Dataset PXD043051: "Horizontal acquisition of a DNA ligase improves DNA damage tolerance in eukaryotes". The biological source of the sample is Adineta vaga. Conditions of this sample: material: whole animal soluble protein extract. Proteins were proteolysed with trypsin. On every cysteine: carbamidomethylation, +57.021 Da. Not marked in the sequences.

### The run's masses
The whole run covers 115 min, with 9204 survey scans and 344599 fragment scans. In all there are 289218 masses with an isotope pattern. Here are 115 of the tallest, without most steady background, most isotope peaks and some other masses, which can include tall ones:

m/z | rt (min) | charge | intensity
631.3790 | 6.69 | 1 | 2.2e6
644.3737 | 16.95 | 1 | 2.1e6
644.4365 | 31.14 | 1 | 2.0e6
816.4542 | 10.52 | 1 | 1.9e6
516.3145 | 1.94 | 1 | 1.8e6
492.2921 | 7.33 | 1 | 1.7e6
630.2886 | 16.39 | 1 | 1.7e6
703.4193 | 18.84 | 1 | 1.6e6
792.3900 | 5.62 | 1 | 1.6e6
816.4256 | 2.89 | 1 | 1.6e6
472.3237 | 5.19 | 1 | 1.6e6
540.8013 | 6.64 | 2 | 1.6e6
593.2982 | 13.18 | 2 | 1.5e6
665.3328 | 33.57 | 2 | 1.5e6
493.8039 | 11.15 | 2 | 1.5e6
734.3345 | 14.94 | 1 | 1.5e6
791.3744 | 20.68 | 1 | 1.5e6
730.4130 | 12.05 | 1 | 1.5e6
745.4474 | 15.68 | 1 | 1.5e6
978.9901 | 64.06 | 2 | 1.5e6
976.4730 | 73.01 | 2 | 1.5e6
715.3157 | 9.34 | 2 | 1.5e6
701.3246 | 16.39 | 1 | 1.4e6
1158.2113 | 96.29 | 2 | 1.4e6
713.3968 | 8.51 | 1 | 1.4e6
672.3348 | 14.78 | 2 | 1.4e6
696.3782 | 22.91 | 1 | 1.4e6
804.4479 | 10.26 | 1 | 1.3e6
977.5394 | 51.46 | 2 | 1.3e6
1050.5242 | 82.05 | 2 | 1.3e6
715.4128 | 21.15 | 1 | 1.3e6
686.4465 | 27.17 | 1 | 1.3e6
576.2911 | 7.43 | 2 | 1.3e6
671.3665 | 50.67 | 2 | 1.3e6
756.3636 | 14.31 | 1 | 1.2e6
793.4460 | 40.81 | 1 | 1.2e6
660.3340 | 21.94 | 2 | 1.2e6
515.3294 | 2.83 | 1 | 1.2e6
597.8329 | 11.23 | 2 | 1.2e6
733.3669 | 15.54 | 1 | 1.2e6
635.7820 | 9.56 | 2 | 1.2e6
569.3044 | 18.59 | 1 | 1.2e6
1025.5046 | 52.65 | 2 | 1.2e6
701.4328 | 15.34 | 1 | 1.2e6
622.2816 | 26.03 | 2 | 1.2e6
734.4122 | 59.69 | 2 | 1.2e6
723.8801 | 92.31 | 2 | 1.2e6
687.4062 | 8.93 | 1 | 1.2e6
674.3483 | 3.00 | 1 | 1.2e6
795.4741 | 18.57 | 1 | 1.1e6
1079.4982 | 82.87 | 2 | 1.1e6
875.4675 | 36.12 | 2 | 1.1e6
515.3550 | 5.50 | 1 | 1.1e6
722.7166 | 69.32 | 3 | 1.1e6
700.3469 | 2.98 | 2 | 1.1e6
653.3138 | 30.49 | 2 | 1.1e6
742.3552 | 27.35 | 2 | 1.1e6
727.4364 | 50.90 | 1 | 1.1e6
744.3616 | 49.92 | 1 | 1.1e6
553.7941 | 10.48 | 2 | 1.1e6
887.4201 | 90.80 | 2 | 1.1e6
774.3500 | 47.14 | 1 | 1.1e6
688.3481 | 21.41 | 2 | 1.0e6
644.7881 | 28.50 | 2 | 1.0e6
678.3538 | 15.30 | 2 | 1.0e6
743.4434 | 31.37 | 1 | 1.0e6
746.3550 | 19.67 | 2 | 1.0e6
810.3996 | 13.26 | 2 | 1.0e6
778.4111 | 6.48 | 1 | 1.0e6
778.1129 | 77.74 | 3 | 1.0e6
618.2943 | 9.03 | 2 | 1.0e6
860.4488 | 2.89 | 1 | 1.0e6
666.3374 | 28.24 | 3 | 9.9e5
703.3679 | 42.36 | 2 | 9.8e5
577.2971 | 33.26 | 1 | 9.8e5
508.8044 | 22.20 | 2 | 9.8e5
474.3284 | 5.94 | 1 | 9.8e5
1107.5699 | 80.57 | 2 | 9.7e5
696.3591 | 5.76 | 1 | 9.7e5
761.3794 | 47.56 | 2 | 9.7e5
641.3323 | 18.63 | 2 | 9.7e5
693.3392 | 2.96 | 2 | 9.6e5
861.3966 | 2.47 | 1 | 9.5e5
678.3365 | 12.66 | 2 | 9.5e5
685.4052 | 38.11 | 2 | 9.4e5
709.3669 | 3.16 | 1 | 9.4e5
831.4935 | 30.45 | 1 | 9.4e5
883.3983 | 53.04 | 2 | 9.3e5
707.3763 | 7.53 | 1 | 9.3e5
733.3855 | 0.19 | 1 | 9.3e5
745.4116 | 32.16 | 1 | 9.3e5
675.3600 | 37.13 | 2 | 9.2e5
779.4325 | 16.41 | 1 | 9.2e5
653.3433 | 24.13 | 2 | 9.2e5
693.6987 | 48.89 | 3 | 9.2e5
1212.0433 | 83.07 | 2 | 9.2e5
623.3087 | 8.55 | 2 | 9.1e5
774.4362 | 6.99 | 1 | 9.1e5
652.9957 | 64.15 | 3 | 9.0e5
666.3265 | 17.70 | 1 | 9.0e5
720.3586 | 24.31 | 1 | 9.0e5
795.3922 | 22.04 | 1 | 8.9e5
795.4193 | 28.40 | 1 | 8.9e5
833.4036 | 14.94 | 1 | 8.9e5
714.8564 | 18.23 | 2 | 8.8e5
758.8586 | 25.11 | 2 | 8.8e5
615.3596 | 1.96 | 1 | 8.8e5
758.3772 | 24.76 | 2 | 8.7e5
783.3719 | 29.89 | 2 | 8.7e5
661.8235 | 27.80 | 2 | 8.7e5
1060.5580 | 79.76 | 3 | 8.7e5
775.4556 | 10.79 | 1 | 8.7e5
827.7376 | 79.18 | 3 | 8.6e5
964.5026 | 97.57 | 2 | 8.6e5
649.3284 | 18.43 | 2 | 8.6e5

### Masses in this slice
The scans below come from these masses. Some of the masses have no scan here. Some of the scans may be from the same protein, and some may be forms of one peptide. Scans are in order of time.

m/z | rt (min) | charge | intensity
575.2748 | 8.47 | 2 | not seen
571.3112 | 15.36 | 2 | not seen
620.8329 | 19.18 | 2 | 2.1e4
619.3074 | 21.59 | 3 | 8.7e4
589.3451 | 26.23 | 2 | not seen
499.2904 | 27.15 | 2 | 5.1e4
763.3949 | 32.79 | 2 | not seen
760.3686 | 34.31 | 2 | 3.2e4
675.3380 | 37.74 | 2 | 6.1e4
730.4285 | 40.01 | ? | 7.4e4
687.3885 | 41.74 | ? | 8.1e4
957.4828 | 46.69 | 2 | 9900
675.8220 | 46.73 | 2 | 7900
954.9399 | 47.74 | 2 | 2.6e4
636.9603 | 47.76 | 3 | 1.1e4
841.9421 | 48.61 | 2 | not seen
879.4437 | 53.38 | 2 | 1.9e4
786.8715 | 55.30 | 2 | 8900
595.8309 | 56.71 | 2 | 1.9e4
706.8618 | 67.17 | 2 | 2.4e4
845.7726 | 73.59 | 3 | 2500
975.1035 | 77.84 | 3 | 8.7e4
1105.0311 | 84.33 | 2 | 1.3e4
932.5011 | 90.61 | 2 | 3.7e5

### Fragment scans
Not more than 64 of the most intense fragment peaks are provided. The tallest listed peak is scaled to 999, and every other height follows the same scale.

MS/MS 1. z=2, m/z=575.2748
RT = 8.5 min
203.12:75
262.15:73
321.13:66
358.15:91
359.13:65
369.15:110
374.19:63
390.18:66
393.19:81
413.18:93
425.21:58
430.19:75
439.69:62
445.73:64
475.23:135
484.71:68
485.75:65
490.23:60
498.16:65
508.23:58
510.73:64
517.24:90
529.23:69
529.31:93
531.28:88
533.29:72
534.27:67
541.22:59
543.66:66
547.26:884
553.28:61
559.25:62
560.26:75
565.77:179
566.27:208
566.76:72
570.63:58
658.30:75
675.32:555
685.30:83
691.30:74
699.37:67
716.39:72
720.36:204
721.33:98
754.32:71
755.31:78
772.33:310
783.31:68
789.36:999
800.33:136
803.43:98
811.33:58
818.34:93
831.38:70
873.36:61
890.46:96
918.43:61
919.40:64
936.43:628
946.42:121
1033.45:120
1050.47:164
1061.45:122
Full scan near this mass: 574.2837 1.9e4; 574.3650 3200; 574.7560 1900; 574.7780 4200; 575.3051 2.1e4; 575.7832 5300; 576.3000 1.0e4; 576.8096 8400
Plausible peptides:
* VNFNQGNNSR (99%)
Fragment assignments:
262.15,y(2)+
490.23,y(4)+
547.26,y(5)+
675.32,y(6)+
789.36,y(7)+
936.43,y(8)+
1050.47,y(9)+
475.23,b(4)+
658.30,y(6)-NH3+
772.33,y(7)-NH3+
918.43,y(8)-H2O+
919.40,y(8)-NH3+
1033.45,y(9)-NH3+
566.27,parent-H2O++
566.76,parent-NH3++
390.18,internal FNQ

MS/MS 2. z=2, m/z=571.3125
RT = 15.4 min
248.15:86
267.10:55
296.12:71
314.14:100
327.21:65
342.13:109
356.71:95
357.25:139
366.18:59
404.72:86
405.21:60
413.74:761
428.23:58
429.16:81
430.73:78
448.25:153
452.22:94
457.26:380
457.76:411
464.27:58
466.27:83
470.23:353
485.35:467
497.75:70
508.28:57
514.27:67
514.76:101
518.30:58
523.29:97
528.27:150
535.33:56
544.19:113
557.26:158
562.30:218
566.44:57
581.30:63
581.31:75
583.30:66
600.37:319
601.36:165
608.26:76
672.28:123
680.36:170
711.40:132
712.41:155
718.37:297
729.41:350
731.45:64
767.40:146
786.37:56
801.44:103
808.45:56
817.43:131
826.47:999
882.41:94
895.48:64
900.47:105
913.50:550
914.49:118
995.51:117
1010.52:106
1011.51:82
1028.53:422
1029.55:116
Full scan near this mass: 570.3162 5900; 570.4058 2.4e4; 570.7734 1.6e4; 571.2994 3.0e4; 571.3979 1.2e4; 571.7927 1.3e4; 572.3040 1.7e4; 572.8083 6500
Plausible peptides:
* LDSPEDKPLK (99%)
Fragment assignments:
357.25,y(3)+
485.35,y(4)+
600.37,y(5)+
729.41,y(6)+
826.47,y(7)+
413.74,y(7)++
913.50,y(8)+
457.26,y(8)++
1028.53,y(9)+
514.76,y(9)++
882.41,b(8)+
995.51,b(9)+
711.40,y(6)-H2O+
808.45,y(7)-H2O+
895.48,y(8)-H2O+
448.25,y(8)-H2O++
1010.52,y(9)-H2O+
1011.51,y(9)-NH3+
562.30,parent-H2O++
314.14,internal SPE
342.13,internal PED
429.16,internal DSPE
470.23,internal PEDK
680.36,internal PEDKPL
457.76,y(8)++ iso1

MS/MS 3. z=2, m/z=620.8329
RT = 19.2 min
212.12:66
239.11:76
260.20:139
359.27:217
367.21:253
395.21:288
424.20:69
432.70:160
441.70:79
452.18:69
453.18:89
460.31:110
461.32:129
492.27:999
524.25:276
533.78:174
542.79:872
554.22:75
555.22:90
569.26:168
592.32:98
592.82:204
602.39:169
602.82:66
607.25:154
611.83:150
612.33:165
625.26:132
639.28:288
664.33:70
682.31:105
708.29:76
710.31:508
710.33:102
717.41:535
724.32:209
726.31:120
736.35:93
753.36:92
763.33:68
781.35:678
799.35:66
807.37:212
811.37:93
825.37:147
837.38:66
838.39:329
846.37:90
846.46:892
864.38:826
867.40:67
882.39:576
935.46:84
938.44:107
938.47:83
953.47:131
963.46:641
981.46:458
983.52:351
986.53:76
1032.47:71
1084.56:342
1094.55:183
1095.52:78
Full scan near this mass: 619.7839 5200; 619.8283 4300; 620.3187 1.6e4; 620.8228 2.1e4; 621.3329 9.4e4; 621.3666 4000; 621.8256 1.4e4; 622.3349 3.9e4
Plausible peptides:
* GVTHEDAATVLK (99%)
Fragment assignments:
260.20,y(2)+
359.27,y(3)+
460.31,y(4)+
602.39,y(6)+
717.41,y(7)+
846.46,y(8)+
983.52,y(9)+
492.27,y(9)++
1084.56,y(10)+
542.79,y(10)++
592.32,y(11)++
395.21,b(4)+
524.25,b(5)+
639.28,b(6)+
710.31,b(7)+
781.35,b(8)+
882.39,b(9)+
441.70,b(9)++
981.46,b(10)+
1094.55,b(11)+
533.78,y(10)-H2O++
763.33,b(8)-H2O+
864.38,b(9)-H2O+
432.70,b(9)-H2O++
963.46,b(10)-H2O+
367.21,a(4)+
753.36,a(8)+
953.47,a(10)+
611.83,parent-H2O++
239.11,internal TH
612.33,parent-H2O++ iso1

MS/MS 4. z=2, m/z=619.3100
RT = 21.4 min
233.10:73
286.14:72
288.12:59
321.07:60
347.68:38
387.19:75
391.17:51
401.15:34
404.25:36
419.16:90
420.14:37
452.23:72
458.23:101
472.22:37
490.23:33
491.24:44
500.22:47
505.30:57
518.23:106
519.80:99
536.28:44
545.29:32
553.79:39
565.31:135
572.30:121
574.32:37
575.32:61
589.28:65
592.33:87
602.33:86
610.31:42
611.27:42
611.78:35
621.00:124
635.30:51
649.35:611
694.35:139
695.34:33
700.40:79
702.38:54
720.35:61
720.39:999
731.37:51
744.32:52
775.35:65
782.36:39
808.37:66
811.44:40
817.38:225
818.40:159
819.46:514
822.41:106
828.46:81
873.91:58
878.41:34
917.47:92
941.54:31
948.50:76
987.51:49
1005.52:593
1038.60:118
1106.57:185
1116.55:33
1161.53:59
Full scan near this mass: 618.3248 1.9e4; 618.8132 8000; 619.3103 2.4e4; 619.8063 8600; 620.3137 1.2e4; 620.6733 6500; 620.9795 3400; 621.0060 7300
Plausible peptides:
* MTGEVAGSTGSLK (99%)
Fragment assignments:
404.25,y(4)+
505.30,y(5)+
592.33,y(6)+
649.35,y(7)+
720.39,y(8)+
819.46,y(9)+
948.50,y(10)+
1005.52,y(11)+
1106.57,y(12)+
553.79,y(12)++
233.10,b(2)+
419.16,b(4)+
518.23,b(5)+
574.32,y(6)-H2O+
702.38,y(8)-H2O+
987.51,y(11)-H2O+
401.15,b(4)-H2O+
500.22,b(5)-H2O+
610.31,parent-H2O++
286.14,internal GEV
288.12,internal TGE
387.19,internal TGEV

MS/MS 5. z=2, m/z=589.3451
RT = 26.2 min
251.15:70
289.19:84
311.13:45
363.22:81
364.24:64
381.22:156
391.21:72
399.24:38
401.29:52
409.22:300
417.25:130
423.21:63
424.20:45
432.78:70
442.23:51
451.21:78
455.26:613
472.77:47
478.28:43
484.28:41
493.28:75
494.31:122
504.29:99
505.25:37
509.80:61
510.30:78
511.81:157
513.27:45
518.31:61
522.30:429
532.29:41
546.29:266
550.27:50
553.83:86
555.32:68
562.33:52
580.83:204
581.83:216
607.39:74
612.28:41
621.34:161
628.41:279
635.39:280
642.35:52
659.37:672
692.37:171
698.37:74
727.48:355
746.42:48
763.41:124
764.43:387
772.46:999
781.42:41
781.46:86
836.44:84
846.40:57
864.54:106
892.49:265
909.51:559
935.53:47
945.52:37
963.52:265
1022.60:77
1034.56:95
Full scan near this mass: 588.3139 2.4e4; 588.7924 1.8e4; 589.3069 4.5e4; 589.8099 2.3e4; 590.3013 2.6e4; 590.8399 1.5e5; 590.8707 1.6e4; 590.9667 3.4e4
Plausible peptides:
* AAGNHVNLLIR (99%)
Fragment assignments:
401.29,y(3)+
628.41,y(5)+
727.48,y(6)+
864.54,y(7)+
432.78,y(7)++
518.31,y(9)++
553.83,y(10)++
451.21,b(5)+
550.27,b(6)+
509.80,y(9)-NH3++
493.28,b(10)-H2O++
423.21,a(5)+
580.83,parent-NH3++
510.30,y(9)-NH3++ iso1

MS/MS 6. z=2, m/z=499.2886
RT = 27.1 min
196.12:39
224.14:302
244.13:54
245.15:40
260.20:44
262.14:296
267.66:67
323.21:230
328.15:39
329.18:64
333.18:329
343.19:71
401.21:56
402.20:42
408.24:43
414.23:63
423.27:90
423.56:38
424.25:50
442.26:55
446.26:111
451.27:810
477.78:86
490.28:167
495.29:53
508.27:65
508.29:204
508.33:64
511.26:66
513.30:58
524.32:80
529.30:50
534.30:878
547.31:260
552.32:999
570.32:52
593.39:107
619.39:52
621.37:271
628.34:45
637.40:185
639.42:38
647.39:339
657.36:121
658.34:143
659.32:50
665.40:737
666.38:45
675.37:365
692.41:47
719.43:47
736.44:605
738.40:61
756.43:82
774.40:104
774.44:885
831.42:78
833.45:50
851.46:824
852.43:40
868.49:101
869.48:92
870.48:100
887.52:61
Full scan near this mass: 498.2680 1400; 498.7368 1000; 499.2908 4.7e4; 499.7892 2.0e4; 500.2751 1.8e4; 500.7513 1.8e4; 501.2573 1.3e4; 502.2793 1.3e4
Plausible peptides:
* NIIPGGIADK (80%)
* LKYFIADK (15%)
Fragment assignments (best match):
262.14,y(2)+
333.18,y(3)+
446.26,y(4)+
657.36,y(7)+
329.18,y(7)++
495.29,b(5)+
552.32,b(6)+
665.40,b(7)+
736.44,b(8)+
851.46,b(9)+
244.13,y(2)-H2O+
323.21,b(3)-H2O+
534.30,b(6)-H2O+
647.39,b(7)-H2O+
833.45,b(9)-H2O+
524.32,a(6)+
637.40,a(7)+
490.28,parent-H2O++

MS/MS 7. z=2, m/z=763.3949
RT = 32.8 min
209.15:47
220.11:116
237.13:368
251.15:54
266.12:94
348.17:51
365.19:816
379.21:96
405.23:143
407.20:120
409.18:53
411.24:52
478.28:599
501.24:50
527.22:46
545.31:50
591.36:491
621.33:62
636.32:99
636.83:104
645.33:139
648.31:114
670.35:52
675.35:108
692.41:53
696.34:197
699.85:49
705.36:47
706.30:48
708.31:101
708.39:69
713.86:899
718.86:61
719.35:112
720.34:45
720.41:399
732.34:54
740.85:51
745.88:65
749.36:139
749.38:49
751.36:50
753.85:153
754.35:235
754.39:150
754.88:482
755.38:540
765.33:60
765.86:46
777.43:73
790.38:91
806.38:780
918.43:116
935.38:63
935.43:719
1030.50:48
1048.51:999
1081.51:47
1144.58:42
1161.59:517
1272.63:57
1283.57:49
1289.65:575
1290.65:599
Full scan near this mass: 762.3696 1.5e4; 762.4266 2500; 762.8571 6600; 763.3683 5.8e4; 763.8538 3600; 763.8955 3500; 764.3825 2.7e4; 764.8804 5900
Plausible peptides:
* VHQILEGTNEVMR (99%)
Fragment assignments:
405.23,y(3)+
648.31,y(5)+
749.36,y(6)+
806.38,y(7)+
935.43,y(8)+
1048.51,y(9)+
1161.59,y(10)+
1289.65,y(11)+
645.33,y(11)++
713.86,y(12)++
237.13,b(2)+
365.19,b(3)+
478.28,b(4)+
591.36,b(5)+
720.41,b(6)+
777.43,b(7)+
732.34,y(6)-NH3+
1030.50,y(9)-H2O+
1144.58,y(10)-NH3+
1272.63,y(11)-NH3+
636.32,y(11)-H2O++
348.17,b(3)-NH3+
692.41,a(6)+
754.39,parent-H2O++
754.88,parent-NH3++
266.12,internal HQ
379.21,internal HQI
636.83,y(11)-H2O++ iso1
755.38,parent-NH3++ iso1
1290.65,y(11)+ iso1

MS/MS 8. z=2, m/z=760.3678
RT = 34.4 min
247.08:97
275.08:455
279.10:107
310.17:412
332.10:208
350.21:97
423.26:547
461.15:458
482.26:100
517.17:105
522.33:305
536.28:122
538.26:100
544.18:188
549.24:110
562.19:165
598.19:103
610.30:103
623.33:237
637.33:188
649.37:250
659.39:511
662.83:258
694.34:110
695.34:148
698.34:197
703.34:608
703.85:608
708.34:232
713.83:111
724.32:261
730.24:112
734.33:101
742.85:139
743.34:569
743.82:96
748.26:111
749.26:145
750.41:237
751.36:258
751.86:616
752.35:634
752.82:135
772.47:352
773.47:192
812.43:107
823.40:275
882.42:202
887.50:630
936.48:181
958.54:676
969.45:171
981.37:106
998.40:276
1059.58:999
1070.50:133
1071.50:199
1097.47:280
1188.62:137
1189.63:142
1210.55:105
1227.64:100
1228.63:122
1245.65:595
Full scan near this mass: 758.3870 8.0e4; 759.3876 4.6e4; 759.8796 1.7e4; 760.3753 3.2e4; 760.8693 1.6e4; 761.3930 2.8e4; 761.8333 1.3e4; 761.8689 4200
Plausible peptides:
* NCGDTAELHVIYK (99%)
Fragment assignments:
310.17,y(2)+
423.26,y(3)+
522.33,y(4)+
659.39,y(5)+
772.47,y(6)+
1188.62,y(10)+
1245.65,y(11)+
623.33,y(11)++
703.34,y(12)++
275.08,b(2)+
332.10,b(3)+
748.26,b(7)+
998.40,b(9)+
1097.47,b(10)+
549.24,b(10)++
1210.55,b(11)+
1227.64,y(11)-H2O+
1228.63,y(11)-NH3+
694.34,y(12)-H2O++
730.24,b(7)-H2O+
981.37,b(9)-NH3+
247.08,a(2)+
751.36,parent-H2O++
751.86,parent-NH3++
703.85,y(12)++ iso1
752.35,parent-NH3++ iso1

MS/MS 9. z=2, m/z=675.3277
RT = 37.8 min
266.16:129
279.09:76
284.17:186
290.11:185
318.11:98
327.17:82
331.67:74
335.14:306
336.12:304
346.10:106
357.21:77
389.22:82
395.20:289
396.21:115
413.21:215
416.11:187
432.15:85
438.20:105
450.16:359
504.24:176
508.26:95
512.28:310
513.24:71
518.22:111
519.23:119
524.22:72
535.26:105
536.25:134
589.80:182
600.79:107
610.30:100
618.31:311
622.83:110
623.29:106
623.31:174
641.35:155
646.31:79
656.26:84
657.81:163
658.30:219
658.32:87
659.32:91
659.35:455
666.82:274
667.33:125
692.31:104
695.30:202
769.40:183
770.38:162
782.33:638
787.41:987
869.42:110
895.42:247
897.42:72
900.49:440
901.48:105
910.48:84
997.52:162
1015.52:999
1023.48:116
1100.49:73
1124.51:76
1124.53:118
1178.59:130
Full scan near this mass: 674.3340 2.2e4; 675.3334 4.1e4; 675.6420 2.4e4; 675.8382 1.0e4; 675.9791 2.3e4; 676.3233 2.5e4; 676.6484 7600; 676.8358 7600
Plausible peptides:
* NGYDLQFVEHK (99%)
Fragment assignments:
284.17,y(2)+
413.21,y(3)+
512.28,y(4)+
659.35,y(5)+
787.41,y(6)+
900.49,y(7)+
1015.52,y(8)+
508.26,y(8)++
1178.59,y(9)+
589.80,y(9)++
618.31,y(10)++
335.14,b(3)+
450.16,b(4)+
266.16,y(2)-H2O+
395.20,y(3)-H2O+
641.35,y(5)-H2O+
769.40,y(6)-H2O+
770.38,y(6)-NH3+
997.52,y(8)-H2O+
318.11,b(3)-NH3+
432.15,b(4)-H2O+
666.82,parent-NH3++
336.12,internal GYD
504.24,internal DLQF
513.24,internal FVEH

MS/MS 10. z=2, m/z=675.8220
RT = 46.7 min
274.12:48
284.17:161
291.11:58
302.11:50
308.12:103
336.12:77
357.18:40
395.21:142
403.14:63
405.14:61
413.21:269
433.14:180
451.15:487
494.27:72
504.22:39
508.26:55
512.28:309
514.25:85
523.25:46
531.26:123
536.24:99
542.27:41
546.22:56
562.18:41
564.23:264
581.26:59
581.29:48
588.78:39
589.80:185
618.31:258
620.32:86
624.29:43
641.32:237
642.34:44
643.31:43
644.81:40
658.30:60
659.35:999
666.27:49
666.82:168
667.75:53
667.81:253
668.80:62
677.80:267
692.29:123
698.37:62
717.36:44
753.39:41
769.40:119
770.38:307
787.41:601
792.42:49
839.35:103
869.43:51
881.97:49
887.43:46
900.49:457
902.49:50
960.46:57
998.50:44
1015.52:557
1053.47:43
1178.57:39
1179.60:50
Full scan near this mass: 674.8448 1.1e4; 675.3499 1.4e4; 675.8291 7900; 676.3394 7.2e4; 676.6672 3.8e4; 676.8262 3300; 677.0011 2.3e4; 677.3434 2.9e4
Compared with scan 9, this peptide measures about 0.99 Da heavier. Shared peaks include that scan's y(5)+, y(6)+, y(7)+, y(8)+, y(8)++, y(9)+, y(9)++ and y(10)++. Shifted by that mass: that scan's b(3)+ to 336.12, b(4)+ to 451.15.
Plausible peptides:
* N[Deamidated]GYDLQFVEHK (99%)
Fragment assignments:
284.17,y(2)+
413.21,y(3)+
512.28,y(4)+
659.35,y(5)+
787.41,y(6)+
900.49,y(7)+
1015.52,y(8)+
508.26,y(8)++
1178.57,y(9)+
589.80,y(9)++
618.31,y(10)++
336.12,b(3)+
451.15,b(4)+
564.23,b(5)+
692.29,b(6)+
839.35,b(7)+
395.21,y(3)-H2O+
494.27,y(4)-H2O+
769.40,y(6)-H2O+
770.38,y(6)-NH3+
998.50,y(8)-NH3+
581.29,y(9)-NH3++
433.14,b(4)-H2O+
546.22,b(5)-H2O+
308.12,a(3)+
536.24,a(5)+
666.82,parent-H2O++

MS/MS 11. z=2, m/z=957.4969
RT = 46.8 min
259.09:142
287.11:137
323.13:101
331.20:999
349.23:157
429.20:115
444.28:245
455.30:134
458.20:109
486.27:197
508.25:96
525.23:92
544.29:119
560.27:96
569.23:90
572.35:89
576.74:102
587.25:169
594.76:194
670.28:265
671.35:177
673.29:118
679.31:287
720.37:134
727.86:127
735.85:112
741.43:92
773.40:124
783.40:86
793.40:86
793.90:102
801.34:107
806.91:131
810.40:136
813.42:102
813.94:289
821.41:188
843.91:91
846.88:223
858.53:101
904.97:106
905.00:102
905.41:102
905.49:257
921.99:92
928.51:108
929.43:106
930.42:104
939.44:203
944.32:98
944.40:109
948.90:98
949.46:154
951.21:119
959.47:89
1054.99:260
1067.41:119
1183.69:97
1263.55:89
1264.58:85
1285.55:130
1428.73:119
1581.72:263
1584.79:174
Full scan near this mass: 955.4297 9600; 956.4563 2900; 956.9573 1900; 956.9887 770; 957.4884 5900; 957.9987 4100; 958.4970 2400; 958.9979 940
Plausible peptides:
* RITDGQEEEELGIIPSK (90%)
Fragment assignments:
331.20,y(3)+
444.28,y(4)+
1428.73,y(13)+
486.27,b(4)+
671.35,b(6)+
929.43,b(8)+
679.31,b(12)++
735.85,b(13)++
783.40,b(14)-H2O++
429.20,internal EELG

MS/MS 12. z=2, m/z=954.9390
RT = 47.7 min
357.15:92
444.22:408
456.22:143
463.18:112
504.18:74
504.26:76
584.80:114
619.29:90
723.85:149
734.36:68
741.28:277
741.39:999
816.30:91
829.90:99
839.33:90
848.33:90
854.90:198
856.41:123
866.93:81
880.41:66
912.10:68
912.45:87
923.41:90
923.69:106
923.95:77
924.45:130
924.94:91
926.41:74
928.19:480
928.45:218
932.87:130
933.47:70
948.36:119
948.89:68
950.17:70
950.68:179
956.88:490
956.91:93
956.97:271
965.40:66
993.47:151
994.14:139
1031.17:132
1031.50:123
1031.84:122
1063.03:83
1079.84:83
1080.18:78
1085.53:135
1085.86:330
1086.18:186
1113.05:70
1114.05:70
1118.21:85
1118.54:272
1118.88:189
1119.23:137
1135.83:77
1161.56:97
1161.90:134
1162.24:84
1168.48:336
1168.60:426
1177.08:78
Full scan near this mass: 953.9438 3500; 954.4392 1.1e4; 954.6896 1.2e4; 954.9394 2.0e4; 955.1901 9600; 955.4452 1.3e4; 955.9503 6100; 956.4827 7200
Plausible peptides:
* AEFDYDPSKDPSIPGDR (90%)
Fragment assignments:
444.22,y(4)+
741.39,y(7)+
856.41,y(8)+
1168.60,y(11)+
584.80,y(11)++
723.85,y(13)++
854.90,y(15)++
463.18,b(4)+
741.28,b(6)+
1168.48,b(10)+

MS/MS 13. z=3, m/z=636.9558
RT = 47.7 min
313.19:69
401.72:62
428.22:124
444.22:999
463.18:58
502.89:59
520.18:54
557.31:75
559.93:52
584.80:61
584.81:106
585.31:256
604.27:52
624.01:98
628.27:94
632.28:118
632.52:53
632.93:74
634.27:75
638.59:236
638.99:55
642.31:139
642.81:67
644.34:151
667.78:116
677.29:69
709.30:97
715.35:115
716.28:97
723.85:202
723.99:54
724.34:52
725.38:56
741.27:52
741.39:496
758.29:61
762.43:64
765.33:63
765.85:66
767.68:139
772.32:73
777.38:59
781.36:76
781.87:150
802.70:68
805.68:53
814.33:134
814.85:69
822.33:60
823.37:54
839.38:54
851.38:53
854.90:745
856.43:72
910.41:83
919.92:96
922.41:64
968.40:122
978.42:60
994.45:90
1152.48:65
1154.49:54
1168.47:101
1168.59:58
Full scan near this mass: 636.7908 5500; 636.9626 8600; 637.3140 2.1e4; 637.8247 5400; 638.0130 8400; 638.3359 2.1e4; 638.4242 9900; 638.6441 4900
Same neutral mass as scan 12, at another charge and at about the same time. The peaks in common include that scan's b(10)+, y(4)+, y(7)+, y(8)+, y(11)+, y(11)++, y(13)++ and y(15)++.
Plausible peptides:
* AEFDYDPSKDPSIPGDR (99%)
Fragment assignments:
444.22,y(4)+
557.31,y(5)+
644.34,y(6)+
741.39,y(7)+
856.43,y(8)+
1168.59,y(11)+
584.80,y(11)++
642.31,y(12)++
723.85,y(13)++
781.36,y(14)++
854.90,y(15)++
463.18,b(4)+
741.27,b(6)+
1168.47,b(10)+
781.87,b(14)++
839.38,y(8)-NH3+
715.35,y(13)-NH3++
910.41,y(16)-H2O++
667.78,b(12)-H2O++
428.22,internal DPSK

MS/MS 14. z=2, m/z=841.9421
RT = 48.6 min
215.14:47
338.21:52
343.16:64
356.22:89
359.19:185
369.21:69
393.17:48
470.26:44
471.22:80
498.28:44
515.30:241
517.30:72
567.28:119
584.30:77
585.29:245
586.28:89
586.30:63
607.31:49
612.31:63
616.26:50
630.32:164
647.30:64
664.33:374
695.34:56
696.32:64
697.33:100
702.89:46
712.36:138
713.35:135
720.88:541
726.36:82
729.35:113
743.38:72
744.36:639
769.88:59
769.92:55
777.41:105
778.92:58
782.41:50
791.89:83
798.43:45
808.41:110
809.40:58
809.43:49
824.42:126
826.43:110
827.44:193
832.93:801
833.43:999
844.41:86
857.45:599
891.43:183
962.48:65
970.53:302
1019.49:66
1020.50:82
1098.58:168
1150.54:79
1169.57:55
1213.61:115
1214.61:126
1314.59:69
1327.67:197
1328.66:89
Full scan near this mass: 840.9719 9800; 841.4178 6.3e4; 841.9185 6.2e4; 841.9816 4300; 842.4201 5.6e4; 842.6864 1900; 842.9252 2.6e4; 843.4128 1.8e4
Plausible peptides:
* ELLNDQLLNDRPDK (99%)
Fragment assignments:
359.19,y(3)+
515.30,y(4)+
630.32,y(5)+
744.36,y(6)+
857.45,y(7)+
970.53,y(8)+
1098.58,y(9)+
1213.61,y(10)+
607.31,y(10)++
1327.67,y(11)+
664.33,y(11)++
720.88,y(12)++
777.41,y(13)++
356.22,b(3)+
470.26,b(4)+
585.29,b(5)+
713.35,b(6)+
826.43,b(7)+
498.28,y(4)-NH3+
612.31,y(5)-H2O+
726.36,y(6)-H2O+
712.36,y(12)-NH3++
338.21,b(3)-H2O+
567.28,b(5)-H2O+
695.34,b(6)-H2O+
696.32,b(6)-NH3+
808.41,b(7)-H2O+
809.40,b(7)-NH3+
215.14,a(2)+
832.93,parent-H2O++
833.43,parent-NH3++
343.16,internal LND
471.22,internal LNDQ
1214.61,y(10)+ iso1

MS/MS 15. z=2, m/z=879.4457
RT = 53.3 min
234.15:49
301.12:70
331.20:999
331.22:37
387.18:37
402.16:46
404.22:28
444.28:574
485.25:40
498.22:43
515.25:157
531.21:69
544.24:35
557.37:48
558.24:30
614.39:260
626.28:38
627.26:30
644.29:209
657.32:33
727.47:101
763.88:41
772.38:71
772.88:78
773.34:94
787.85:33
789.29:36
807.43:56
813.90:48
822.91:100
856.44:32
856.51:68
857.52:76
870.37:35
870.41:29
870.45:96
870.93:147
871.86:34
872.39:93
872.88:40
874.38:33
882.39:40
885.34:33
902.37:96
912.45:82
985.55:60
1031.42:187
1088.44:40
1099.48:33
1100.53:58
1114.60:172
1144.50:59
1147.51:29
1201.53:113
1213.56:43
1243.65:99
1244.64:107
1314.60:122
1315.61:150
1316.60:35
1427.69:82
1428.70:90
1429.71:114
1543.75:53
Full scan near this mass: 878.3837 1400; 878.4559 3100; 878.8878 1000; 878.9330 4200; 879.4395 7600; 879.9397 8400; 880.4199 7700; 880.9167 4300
Relative to scan 11, the neutral mass is about 156.10 Da lighter. Recurring here: scan 11's y(3)+, y(4)+ and y(13)+. Moved by the same mass: that scan's b(6)+ to 515.25 (b(5)+ here), b(8)+ to 773.34 (b(7)+ here).
Plausible peptides:
* ITDGQEEEELGIIPSK (99%)
Fragment assignments:
234.15,y(2)+
331.20,y(3)+
444.28,y(4)+
557.37,y(5)+
614.39,y(6)+
727.47,y(7)+
856.51,y(8)+
985.55,y(9)+
1114.60,y(10)+
1243.65,y(11)+
1428.70,y(13)+
1543.75,y(14)+
772.38,y(14)++
822.91,y(15)++
387.18,b(4)+
515.25,b(5)+
644.29,b(6)+
773.34,b(7)+
902.37,b(8)+
1031.42,b(9)+
1144.50,b(10)+
1201.53,b(11)+
1314.60,b(12)+
1427.69,b(13)+
763.88,y(14)-NH3++
813.90,y(15)-H2O++
498.22,b(5)-NH3+
626.28,b(6)-H2O+
627.26,b(6)-NH3+
885.34,b(8)-NH3+
874.38,a(8)+
870.45,parent-H2O++
870.93,parent-NH3++
402.16,internal TDGQ
772.88,y(14)++ iso1
1244.64,y(11)+ iso1
1315.61,b(12)+ iso1
1429.71,y(13)+ iso1

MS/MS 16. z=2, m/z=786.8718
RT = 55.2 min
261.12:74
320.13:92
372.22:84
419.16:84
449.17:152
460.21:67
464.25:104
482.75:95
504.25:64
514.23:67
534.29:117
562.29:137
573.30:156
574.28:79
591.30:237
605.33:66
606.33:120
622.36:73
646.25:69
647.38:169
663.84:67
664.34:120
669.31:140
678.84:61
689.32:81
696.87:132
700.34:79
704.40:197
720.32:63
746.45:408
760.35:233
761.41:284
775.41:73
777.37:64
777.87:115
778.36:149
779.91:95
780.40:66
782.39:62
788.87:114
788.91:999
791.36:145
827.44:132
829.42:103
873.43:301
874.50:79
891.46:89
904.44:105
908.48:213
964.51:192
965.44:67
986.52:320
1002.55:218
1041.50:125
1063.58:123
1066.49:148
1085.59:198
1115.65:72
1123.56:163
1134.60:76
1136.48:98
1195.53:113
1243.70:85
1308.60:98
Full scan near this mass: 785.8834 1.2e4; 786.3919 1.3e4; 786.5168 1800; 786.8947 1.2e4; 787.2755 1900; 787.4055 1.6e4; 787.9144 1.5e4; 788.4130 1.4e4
Plausible peptides:
* MDATIHLAEEWEK (45%)
* MDATLHLAEEWEK (45%)
Fragment assignments (best match):
720.32,y(5)+
791.36,y(6)+
904.44,y(7)+
1041.50,y(8)+
663.84,y(11)++
419.16,b(4)+
669.31,b(6)+
782.39,b(7)+
514.23,b(5)-H2O+
777.87,parent-H2O++
778.36,parent-NH3++

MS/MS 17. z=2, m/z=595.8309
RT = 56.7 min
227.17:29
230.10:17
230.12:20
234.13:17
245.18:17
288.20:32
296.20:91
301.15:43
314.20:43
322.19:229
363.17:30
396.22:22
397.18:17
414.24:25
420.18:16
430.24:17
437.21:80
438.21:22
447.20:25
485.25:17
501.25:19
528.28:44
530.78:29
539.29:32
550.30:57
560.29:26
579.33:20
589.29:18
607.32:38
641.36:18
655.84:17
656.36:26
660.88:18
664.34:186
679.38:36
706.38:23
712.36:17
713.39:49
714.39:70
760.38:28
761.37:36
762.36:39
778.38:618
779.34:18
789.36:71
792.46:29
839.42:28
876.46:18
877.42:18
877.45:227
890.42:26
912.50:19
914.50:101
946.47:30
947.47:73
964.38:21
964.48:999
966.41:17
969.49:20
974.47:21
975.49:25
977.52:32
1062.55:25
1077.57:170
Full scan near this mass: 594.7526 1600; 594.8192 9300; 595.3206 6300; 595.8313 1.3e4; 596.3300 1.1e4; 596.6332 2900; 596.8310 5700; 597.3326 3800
Plausible peptides:
* ILSVNNIDFR (99%)
Fragment assignments:
322.19,y(2)+
437.21,y(3)+
550.30,y(4)+
664.34,y(5)+
778.38,y(6)+
877.45,y(7)+
964.48,y(8)+
1077.57,y(9)+
539.29,y(9)++
227.17,b(2)+
314.20,b(3)+
641.36,b(6)+
420.18,y(3)-NH3+
760.38,y(6)-H2O+
761.37,y(6)-NH3+
946.47,y(8)-H2O+
947.47,y(8)-NH3+
296.20,b(3)-H2O+
301.15,internal SVN
414.24,internal LSVN

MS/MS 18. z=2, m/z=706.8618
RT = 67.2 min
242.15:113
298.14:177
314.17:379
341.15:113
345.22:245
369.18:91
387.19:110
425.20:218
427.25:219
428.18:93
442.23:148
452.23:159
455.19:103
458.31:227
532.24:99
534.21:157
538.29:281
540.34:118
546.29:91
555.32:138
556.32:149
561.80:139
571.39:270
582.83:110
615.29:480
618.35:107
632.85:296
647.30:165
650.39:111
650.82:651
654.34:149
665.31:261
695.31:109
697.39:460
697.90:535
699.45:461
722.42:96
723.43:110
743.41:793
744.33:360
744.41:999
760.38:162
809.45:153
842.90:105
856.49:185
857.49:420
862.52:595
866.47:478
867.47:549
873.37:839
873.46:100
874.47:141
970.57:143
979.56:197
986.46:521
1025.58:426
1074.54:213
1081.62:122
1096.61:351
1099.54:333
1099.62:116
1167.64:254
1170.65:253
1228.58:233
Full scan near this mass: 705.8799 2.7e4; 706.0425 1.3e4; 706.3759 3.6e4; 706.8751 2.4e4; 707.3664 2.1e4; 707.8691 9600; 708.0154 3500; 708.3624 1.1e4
Plausible peptides:
* ALELLEEYYNR (99%)
Fragment assignments:
452.23,y(3)+
615.29,y(4)+
744.33,y(5)+
873.37,y(6)+
986.46,y(7)+
1099.54,y(8)+
1228.58,y(9)+
314.17,b(3)+
427.25,b(4)+
540.34,b(5)+
428.18,y(6)-H2O++
Likely interfering peptide: QLAELIPTLEQR, charge 2, m/z 705.90; its peaks: b(2)+ 242.15, b(4)+ 442.23, b(5)+ 555.32, y(6)+ 743.41, y(7)+ 856.49

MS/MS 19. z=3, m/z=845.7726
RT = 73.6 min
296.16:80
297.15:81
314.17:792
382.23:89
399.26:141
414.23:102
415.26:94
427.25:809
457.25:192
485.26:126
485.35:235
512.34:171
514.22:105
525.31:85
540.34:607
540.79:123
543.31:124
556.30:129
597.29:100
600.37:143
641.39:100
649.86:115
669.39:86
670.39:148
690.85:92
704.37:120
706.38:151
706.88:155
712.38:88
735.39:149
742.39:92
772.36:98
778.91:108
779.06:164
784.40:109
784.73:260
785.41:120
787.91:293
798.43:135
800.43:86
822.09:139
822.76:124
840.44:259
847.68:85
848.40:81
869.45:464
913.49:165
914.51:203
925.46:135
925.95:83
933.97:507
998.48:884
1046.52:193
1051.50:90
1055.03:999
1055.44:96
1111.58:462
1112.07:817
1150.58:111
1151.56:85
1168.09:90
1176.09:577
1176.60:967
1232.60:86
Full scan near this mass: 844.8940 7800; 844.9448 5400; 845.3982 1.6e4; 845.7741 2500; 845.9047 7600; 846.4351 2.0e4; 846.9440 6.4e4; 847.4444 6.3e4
Relative to scan 18, this peptide measures about 1122.59 Da heavier. Recurring here: that scan's b(3)+, b(4)+ and b(5)+.
Plausible peptides:
* ALELLEEYYNRLDSPEDKPLK (99%)
Fragment assignments:
485.35,y(4)+
600.37,y(5)+
913.49,y(8)+
457.25,y(8)++
706.38,y(12)++
787.91,y(13)++
869.45,y(14)++
933.97,y(15)++
998.48,y(16)++
1055.03,y(17)++
1111.58,y(18)++
1176.09,y(19)++
784.40,y(19)+++
822.09,y(20)+++
314.17,b(3)+
427.25,b(4)+
540.34,b(5)+
669.39,b(6)+
798.43,b(7)+
778.91,y(13)-H2O++
925.46,y(15)-NH3++
1046.52,y(17)-NH3++
296.16,b(3)-H2O+
399.26,a(4)+
512.34,a(5)+
641.39,a(6)+
485.26,internal ELLE
706.88,y(12)++ iso1
784.73,y(19)+++ iso1
1112.07,y(18)++ iso1
1176.60,y(19)++ iso1

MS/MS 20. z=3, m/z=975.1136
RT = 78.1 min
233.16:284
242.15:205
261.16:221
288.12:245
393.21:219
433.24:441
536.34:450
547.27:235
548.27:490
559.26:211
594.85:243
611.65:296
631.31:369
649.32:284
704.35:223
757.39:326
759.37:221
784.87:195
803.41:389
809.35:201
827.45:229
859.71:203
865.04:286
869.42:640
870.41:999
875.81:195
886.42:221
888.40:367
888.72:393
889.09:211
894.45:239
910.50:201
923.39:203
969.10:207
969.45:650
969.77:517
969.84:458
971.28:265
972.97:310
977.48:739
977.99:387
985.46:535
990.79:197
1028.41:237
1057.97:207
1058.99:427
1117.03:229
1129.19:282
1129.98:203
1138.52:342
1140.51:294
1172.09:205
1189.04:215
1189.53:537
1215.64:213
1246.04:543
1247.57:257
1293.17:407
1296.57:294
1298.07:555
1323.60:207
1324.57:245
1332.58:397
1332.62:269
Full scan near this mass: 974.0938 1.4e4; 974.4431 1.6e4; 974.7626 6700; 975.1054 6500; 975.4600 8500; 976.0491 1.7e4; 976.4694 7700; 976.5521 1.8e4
Plausible peptides:
* LFATDTCFDICNQALQMHGGYGYIK (90%)
Fragment assignments:
757.39,y(7)+
894.45,y(8)+
870.41,y(15)++
1057.97,y(18)++
1246.04,y(21)++
1296.57,y(22)++
261.16,b(2)+
433.24,b(4)+
548.27,b(5)+
649.32,b(6)+
809.35,b(7)+
1332.58,b(23)++
1323.60,y(23)-NH3++
631.31,b(6)-H2O+
233.16,a(2)+
969.10,parent-H2O+++
969.45,parent-NH3+++

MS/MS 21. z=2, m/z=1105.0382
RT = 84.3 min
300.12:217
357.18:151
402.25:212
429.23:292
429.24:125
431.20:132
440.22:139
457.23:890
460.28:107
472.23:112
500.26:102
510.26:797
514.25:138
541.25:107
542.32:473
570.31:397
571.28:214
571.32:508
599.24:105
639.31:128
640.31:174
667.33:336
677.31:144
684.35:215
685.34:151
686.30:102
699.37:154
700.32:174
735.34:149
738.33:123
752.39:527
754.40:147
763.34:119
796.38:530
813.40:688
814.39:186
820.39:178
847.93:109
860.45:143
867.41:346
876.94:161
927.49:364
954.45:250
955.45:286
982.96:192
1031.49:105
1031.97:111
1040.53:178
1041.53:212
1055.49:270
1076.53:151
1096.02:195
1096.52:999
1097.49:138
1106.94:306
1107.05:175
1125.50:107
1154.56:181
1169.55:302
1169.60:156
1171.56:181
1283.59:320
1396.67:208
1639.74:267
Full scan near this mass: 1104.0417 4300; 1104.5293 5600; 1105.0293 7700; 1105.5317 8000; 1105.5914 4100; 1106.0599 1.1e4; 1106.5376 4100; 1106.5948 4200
Plausible peptides:
* LDDIINELNNTSDLESTFR (75%)
Fragment assignments:
510.26,y(4)+
639.31,y(5)+
752.39,y(6)+
867.41,y(7)+
954.45,y(8)+
1055.49,y(9)+
1169.55,y(10)+
1283.59,y(11)+
1396.67,y(12)+
1639.74,y(14)+
820.39,y(14)++
876.94,y(15)++
457.23,b(4)+
570.31,b(5)+
684.35,b(6)+
813.40,b(7)+
1040.53,b(9)+
1154.56,b(10)+
667.33,b(6)-NH3+
796.38,b(7)-NH3+
429.23,a(4)+
542.32,a(5)+
1096.02,parent-H2O++
1096.52,parent-NH3++
955.45,y(8)+ iso1
1041.53,b(9)+ iso1

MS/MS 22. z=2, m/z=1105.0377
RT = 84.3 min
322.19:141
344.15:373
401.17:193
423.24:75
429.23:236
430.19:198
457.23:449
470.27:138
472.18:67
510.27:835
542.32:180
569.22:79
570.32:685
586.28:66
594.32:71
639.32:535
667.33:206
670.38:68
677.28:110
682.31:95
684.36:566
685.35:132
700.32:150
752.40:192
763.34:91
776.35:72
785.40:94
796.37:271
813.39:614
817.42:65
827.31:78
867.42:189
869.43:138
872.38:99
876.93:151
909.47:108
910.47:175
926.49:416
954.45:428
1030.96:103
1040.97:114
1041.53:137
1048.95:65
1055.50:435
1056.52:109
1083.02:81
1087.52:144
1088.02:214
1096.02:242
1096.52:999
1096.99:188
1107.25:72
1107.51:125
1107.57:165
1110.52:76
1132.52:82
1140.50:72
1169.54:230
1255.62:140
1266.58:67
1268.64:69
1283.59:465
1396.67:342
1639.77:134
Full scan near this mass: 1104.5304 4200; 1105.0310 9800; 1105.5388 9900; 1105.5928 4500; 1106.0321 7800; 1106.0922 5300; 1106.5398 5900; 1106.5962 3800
Plausible peptides:
* LDDIINELNNTSDLESTFR (75%)
Fragment assignments:
322.19,y(2)+
423.24,y(3)+
510.27,y(4)+
639.32,y(5)+
752.40,y(6)+
867.42,y(7)+
954.45,y(8)+
1055.50,y(9)+
1169.54,y(10)+
1283.59,y(11)+
1396.67,y(12)+
1639.77,y(14)+
876.93,y(15)++
344.15,b(3)+
457.23,b(4)+
570.32,b(5)+
684.36,b(6)+
813.39,b(7)+
926.49,b(8)+
1255.62,b(11)+
1266.58,y(11)-NH3+
667.33,b(6)-NH3+
796.37,b(7)-NH3+
429.23,a(4)+
542.32,a(5)+
785.40,a(7)+
1096.52,parent-NH3++
470.27,internal IINE

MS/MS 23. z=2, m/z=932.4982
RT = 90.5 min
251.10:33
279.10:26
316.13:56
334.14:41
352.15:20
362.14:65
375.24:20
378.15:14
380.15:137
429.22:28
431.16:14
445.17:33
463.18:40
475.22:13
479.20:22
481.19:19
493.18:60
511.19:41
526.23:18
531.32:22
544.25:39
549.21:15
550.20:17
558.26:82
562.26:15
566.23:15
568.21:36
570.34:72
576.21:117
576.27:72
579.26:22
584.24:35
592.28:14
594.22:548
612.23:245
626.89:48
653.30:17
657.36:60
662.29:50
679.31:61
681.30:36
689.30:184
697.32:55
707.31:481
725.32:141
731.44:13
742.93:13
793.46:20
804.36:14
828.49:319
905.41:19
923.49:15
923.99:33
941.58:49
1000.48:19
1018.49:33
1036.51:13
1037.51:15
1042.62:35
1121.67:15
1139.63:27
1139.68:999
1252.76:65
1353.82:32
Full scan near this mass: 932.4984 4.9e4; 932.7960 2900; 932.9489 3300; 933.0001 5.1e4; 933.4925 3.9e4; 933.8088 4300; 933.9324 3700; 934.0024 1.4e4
Plausible peptides:
* GDYGIFITNIIPGGIADK (60%)
Fragment assignments:
657.36,y(7)+
653.30,b(6)+
923.49,parent-H2O++
923.99,parent-NH3++

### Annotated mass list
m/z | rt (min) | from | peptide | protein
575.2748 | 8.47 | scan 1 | VNFNQGNNSR | Isobutyryl-CoA dehydrogenase, mitochondrial (A0A814HSS9)
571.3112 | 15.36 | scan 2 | LDSPEDKPLK | Isobutyryl-CoA dehydrogenase, mitochondrial (A0A814HSS9)
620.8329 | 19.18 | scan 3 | GVTHEDAATVLK | a variant or close relative of Isobutyryl-CoA dehydrogenase, mitochondrial (A0A814HSS9)
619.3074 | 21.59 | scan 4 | MTGEVAGSTGSLK | Isobutyryl-CoA dehydrogenase, mitochondrial (A0A814HSS9)
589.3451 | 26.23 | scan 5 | AAGNHVNLLIR | Isobutyryl-CoA dehydrogenase, mitochondrial (A0A814HSS9)
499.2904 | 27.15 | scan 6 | NIIPGGIADK (uncertain) | Isobutyryl-CoA dehydrogenase, mitochondrial (A0A814HSS9), if the peptide is right
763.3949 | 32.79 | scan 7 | VHQILEGTNEVMR | a variant or close relative of Isobutyryl-CoA dehydrogenase, mitochondrial (A0A814HSS9)
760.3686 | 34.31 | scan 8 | NCGDTAELHVIYK | a variant or close relative of Isobutyryl-CoA dehydrogenase, mitochondrial (A0A814HSS9)
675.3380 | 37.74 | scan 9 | NGYDLQFVEHK | Isobutyryl-CoA dehydrogenase, mitochondrial (A0A814HSS9)
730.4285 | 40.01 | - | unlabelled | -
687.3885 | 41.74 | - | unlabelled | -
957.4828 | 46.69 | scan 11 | RITDGQEEEELGIIPSK | Isobutyryl-CoA dehydrogenase, mitochondrial (A0A814HSS9)
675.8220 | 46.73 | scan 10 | N[Deamidated]GYDLQFVEHK | Isobutyryl-CoA dehydrogenase, mitochondrial (A0A814HSS9)
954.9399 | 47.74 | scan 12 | AEFDYDPSKDPSIPGDR | Isobutyryl-CoA dehydrogenase, mitochondrial (A0A814HSS9)
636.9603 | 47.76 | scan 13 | AEFDYDPSKDPSIPGDR | Isobutyryl-CoA dehydrogenase, mitochondrial (A0A814HSS9)
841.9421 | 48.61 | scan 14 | ELLNDQLLNDRPDK | a variant or close relative of Isobutyryl-CoA dehydrogenase, mitochondrial (A0A814HSS9)
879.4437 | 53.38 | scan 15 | ITDGQEEEELGIIPSK | Isobutyryl-CoA dehydrogenase, mitochondrial (A0A814HSS9)
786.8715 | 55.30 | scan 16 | MDATIHLAEEWEK (I or L uncertain) | Isobutyryl-CoA dehydrogenase, mitochondrial (A0A814HSS9)
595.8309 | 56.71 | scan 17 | ILSVNNIDFR | Isobutyryl-CoA dehydrogenase, mitochondrial (A0A814HSS9)
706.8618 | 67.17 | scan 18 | ALELLEEYYNR | Isobutyryl-CoA dehydrogenase, mitochondrial (A0A814HSS9)
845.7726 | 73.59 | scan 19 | ALELLEEYYNRLDSPEDKPLK | Isobutyryl-CoA dehydrogenase, mitochondrial (A0A814HSS9)
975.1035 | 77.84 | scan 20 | LFATDTCFDICNQALQMHGGYGYIK | a variant or close relative of Isobutyryl-CoA dehydrogenase, mitochondrial (A0A814HSS9)
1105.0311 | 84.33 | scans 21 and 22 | LDDIINELNNTSDLESTFR (uncertain) | -
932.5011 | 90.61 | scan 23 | GDYGIFITNIIPGGIADK (uncertain) | Isobutyryl-CoA dehydrogenase, mitochondrial (A0A814HSS9), if the peptide is right

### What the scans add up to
- Scans 1, 2, 3, 4, 5, 7, 8, 9, 10, 11, 12, 13, 14, 15, 16, 17, 18, 19 and 20: 17 peptides of Isobutyryl-CoA dehydrogenase, mitochondrial (XAT740_LOCUS13875, A0A814HSS9, Adineta ricciae) or of its close relatives. Scans 6 and 23 may belong here too.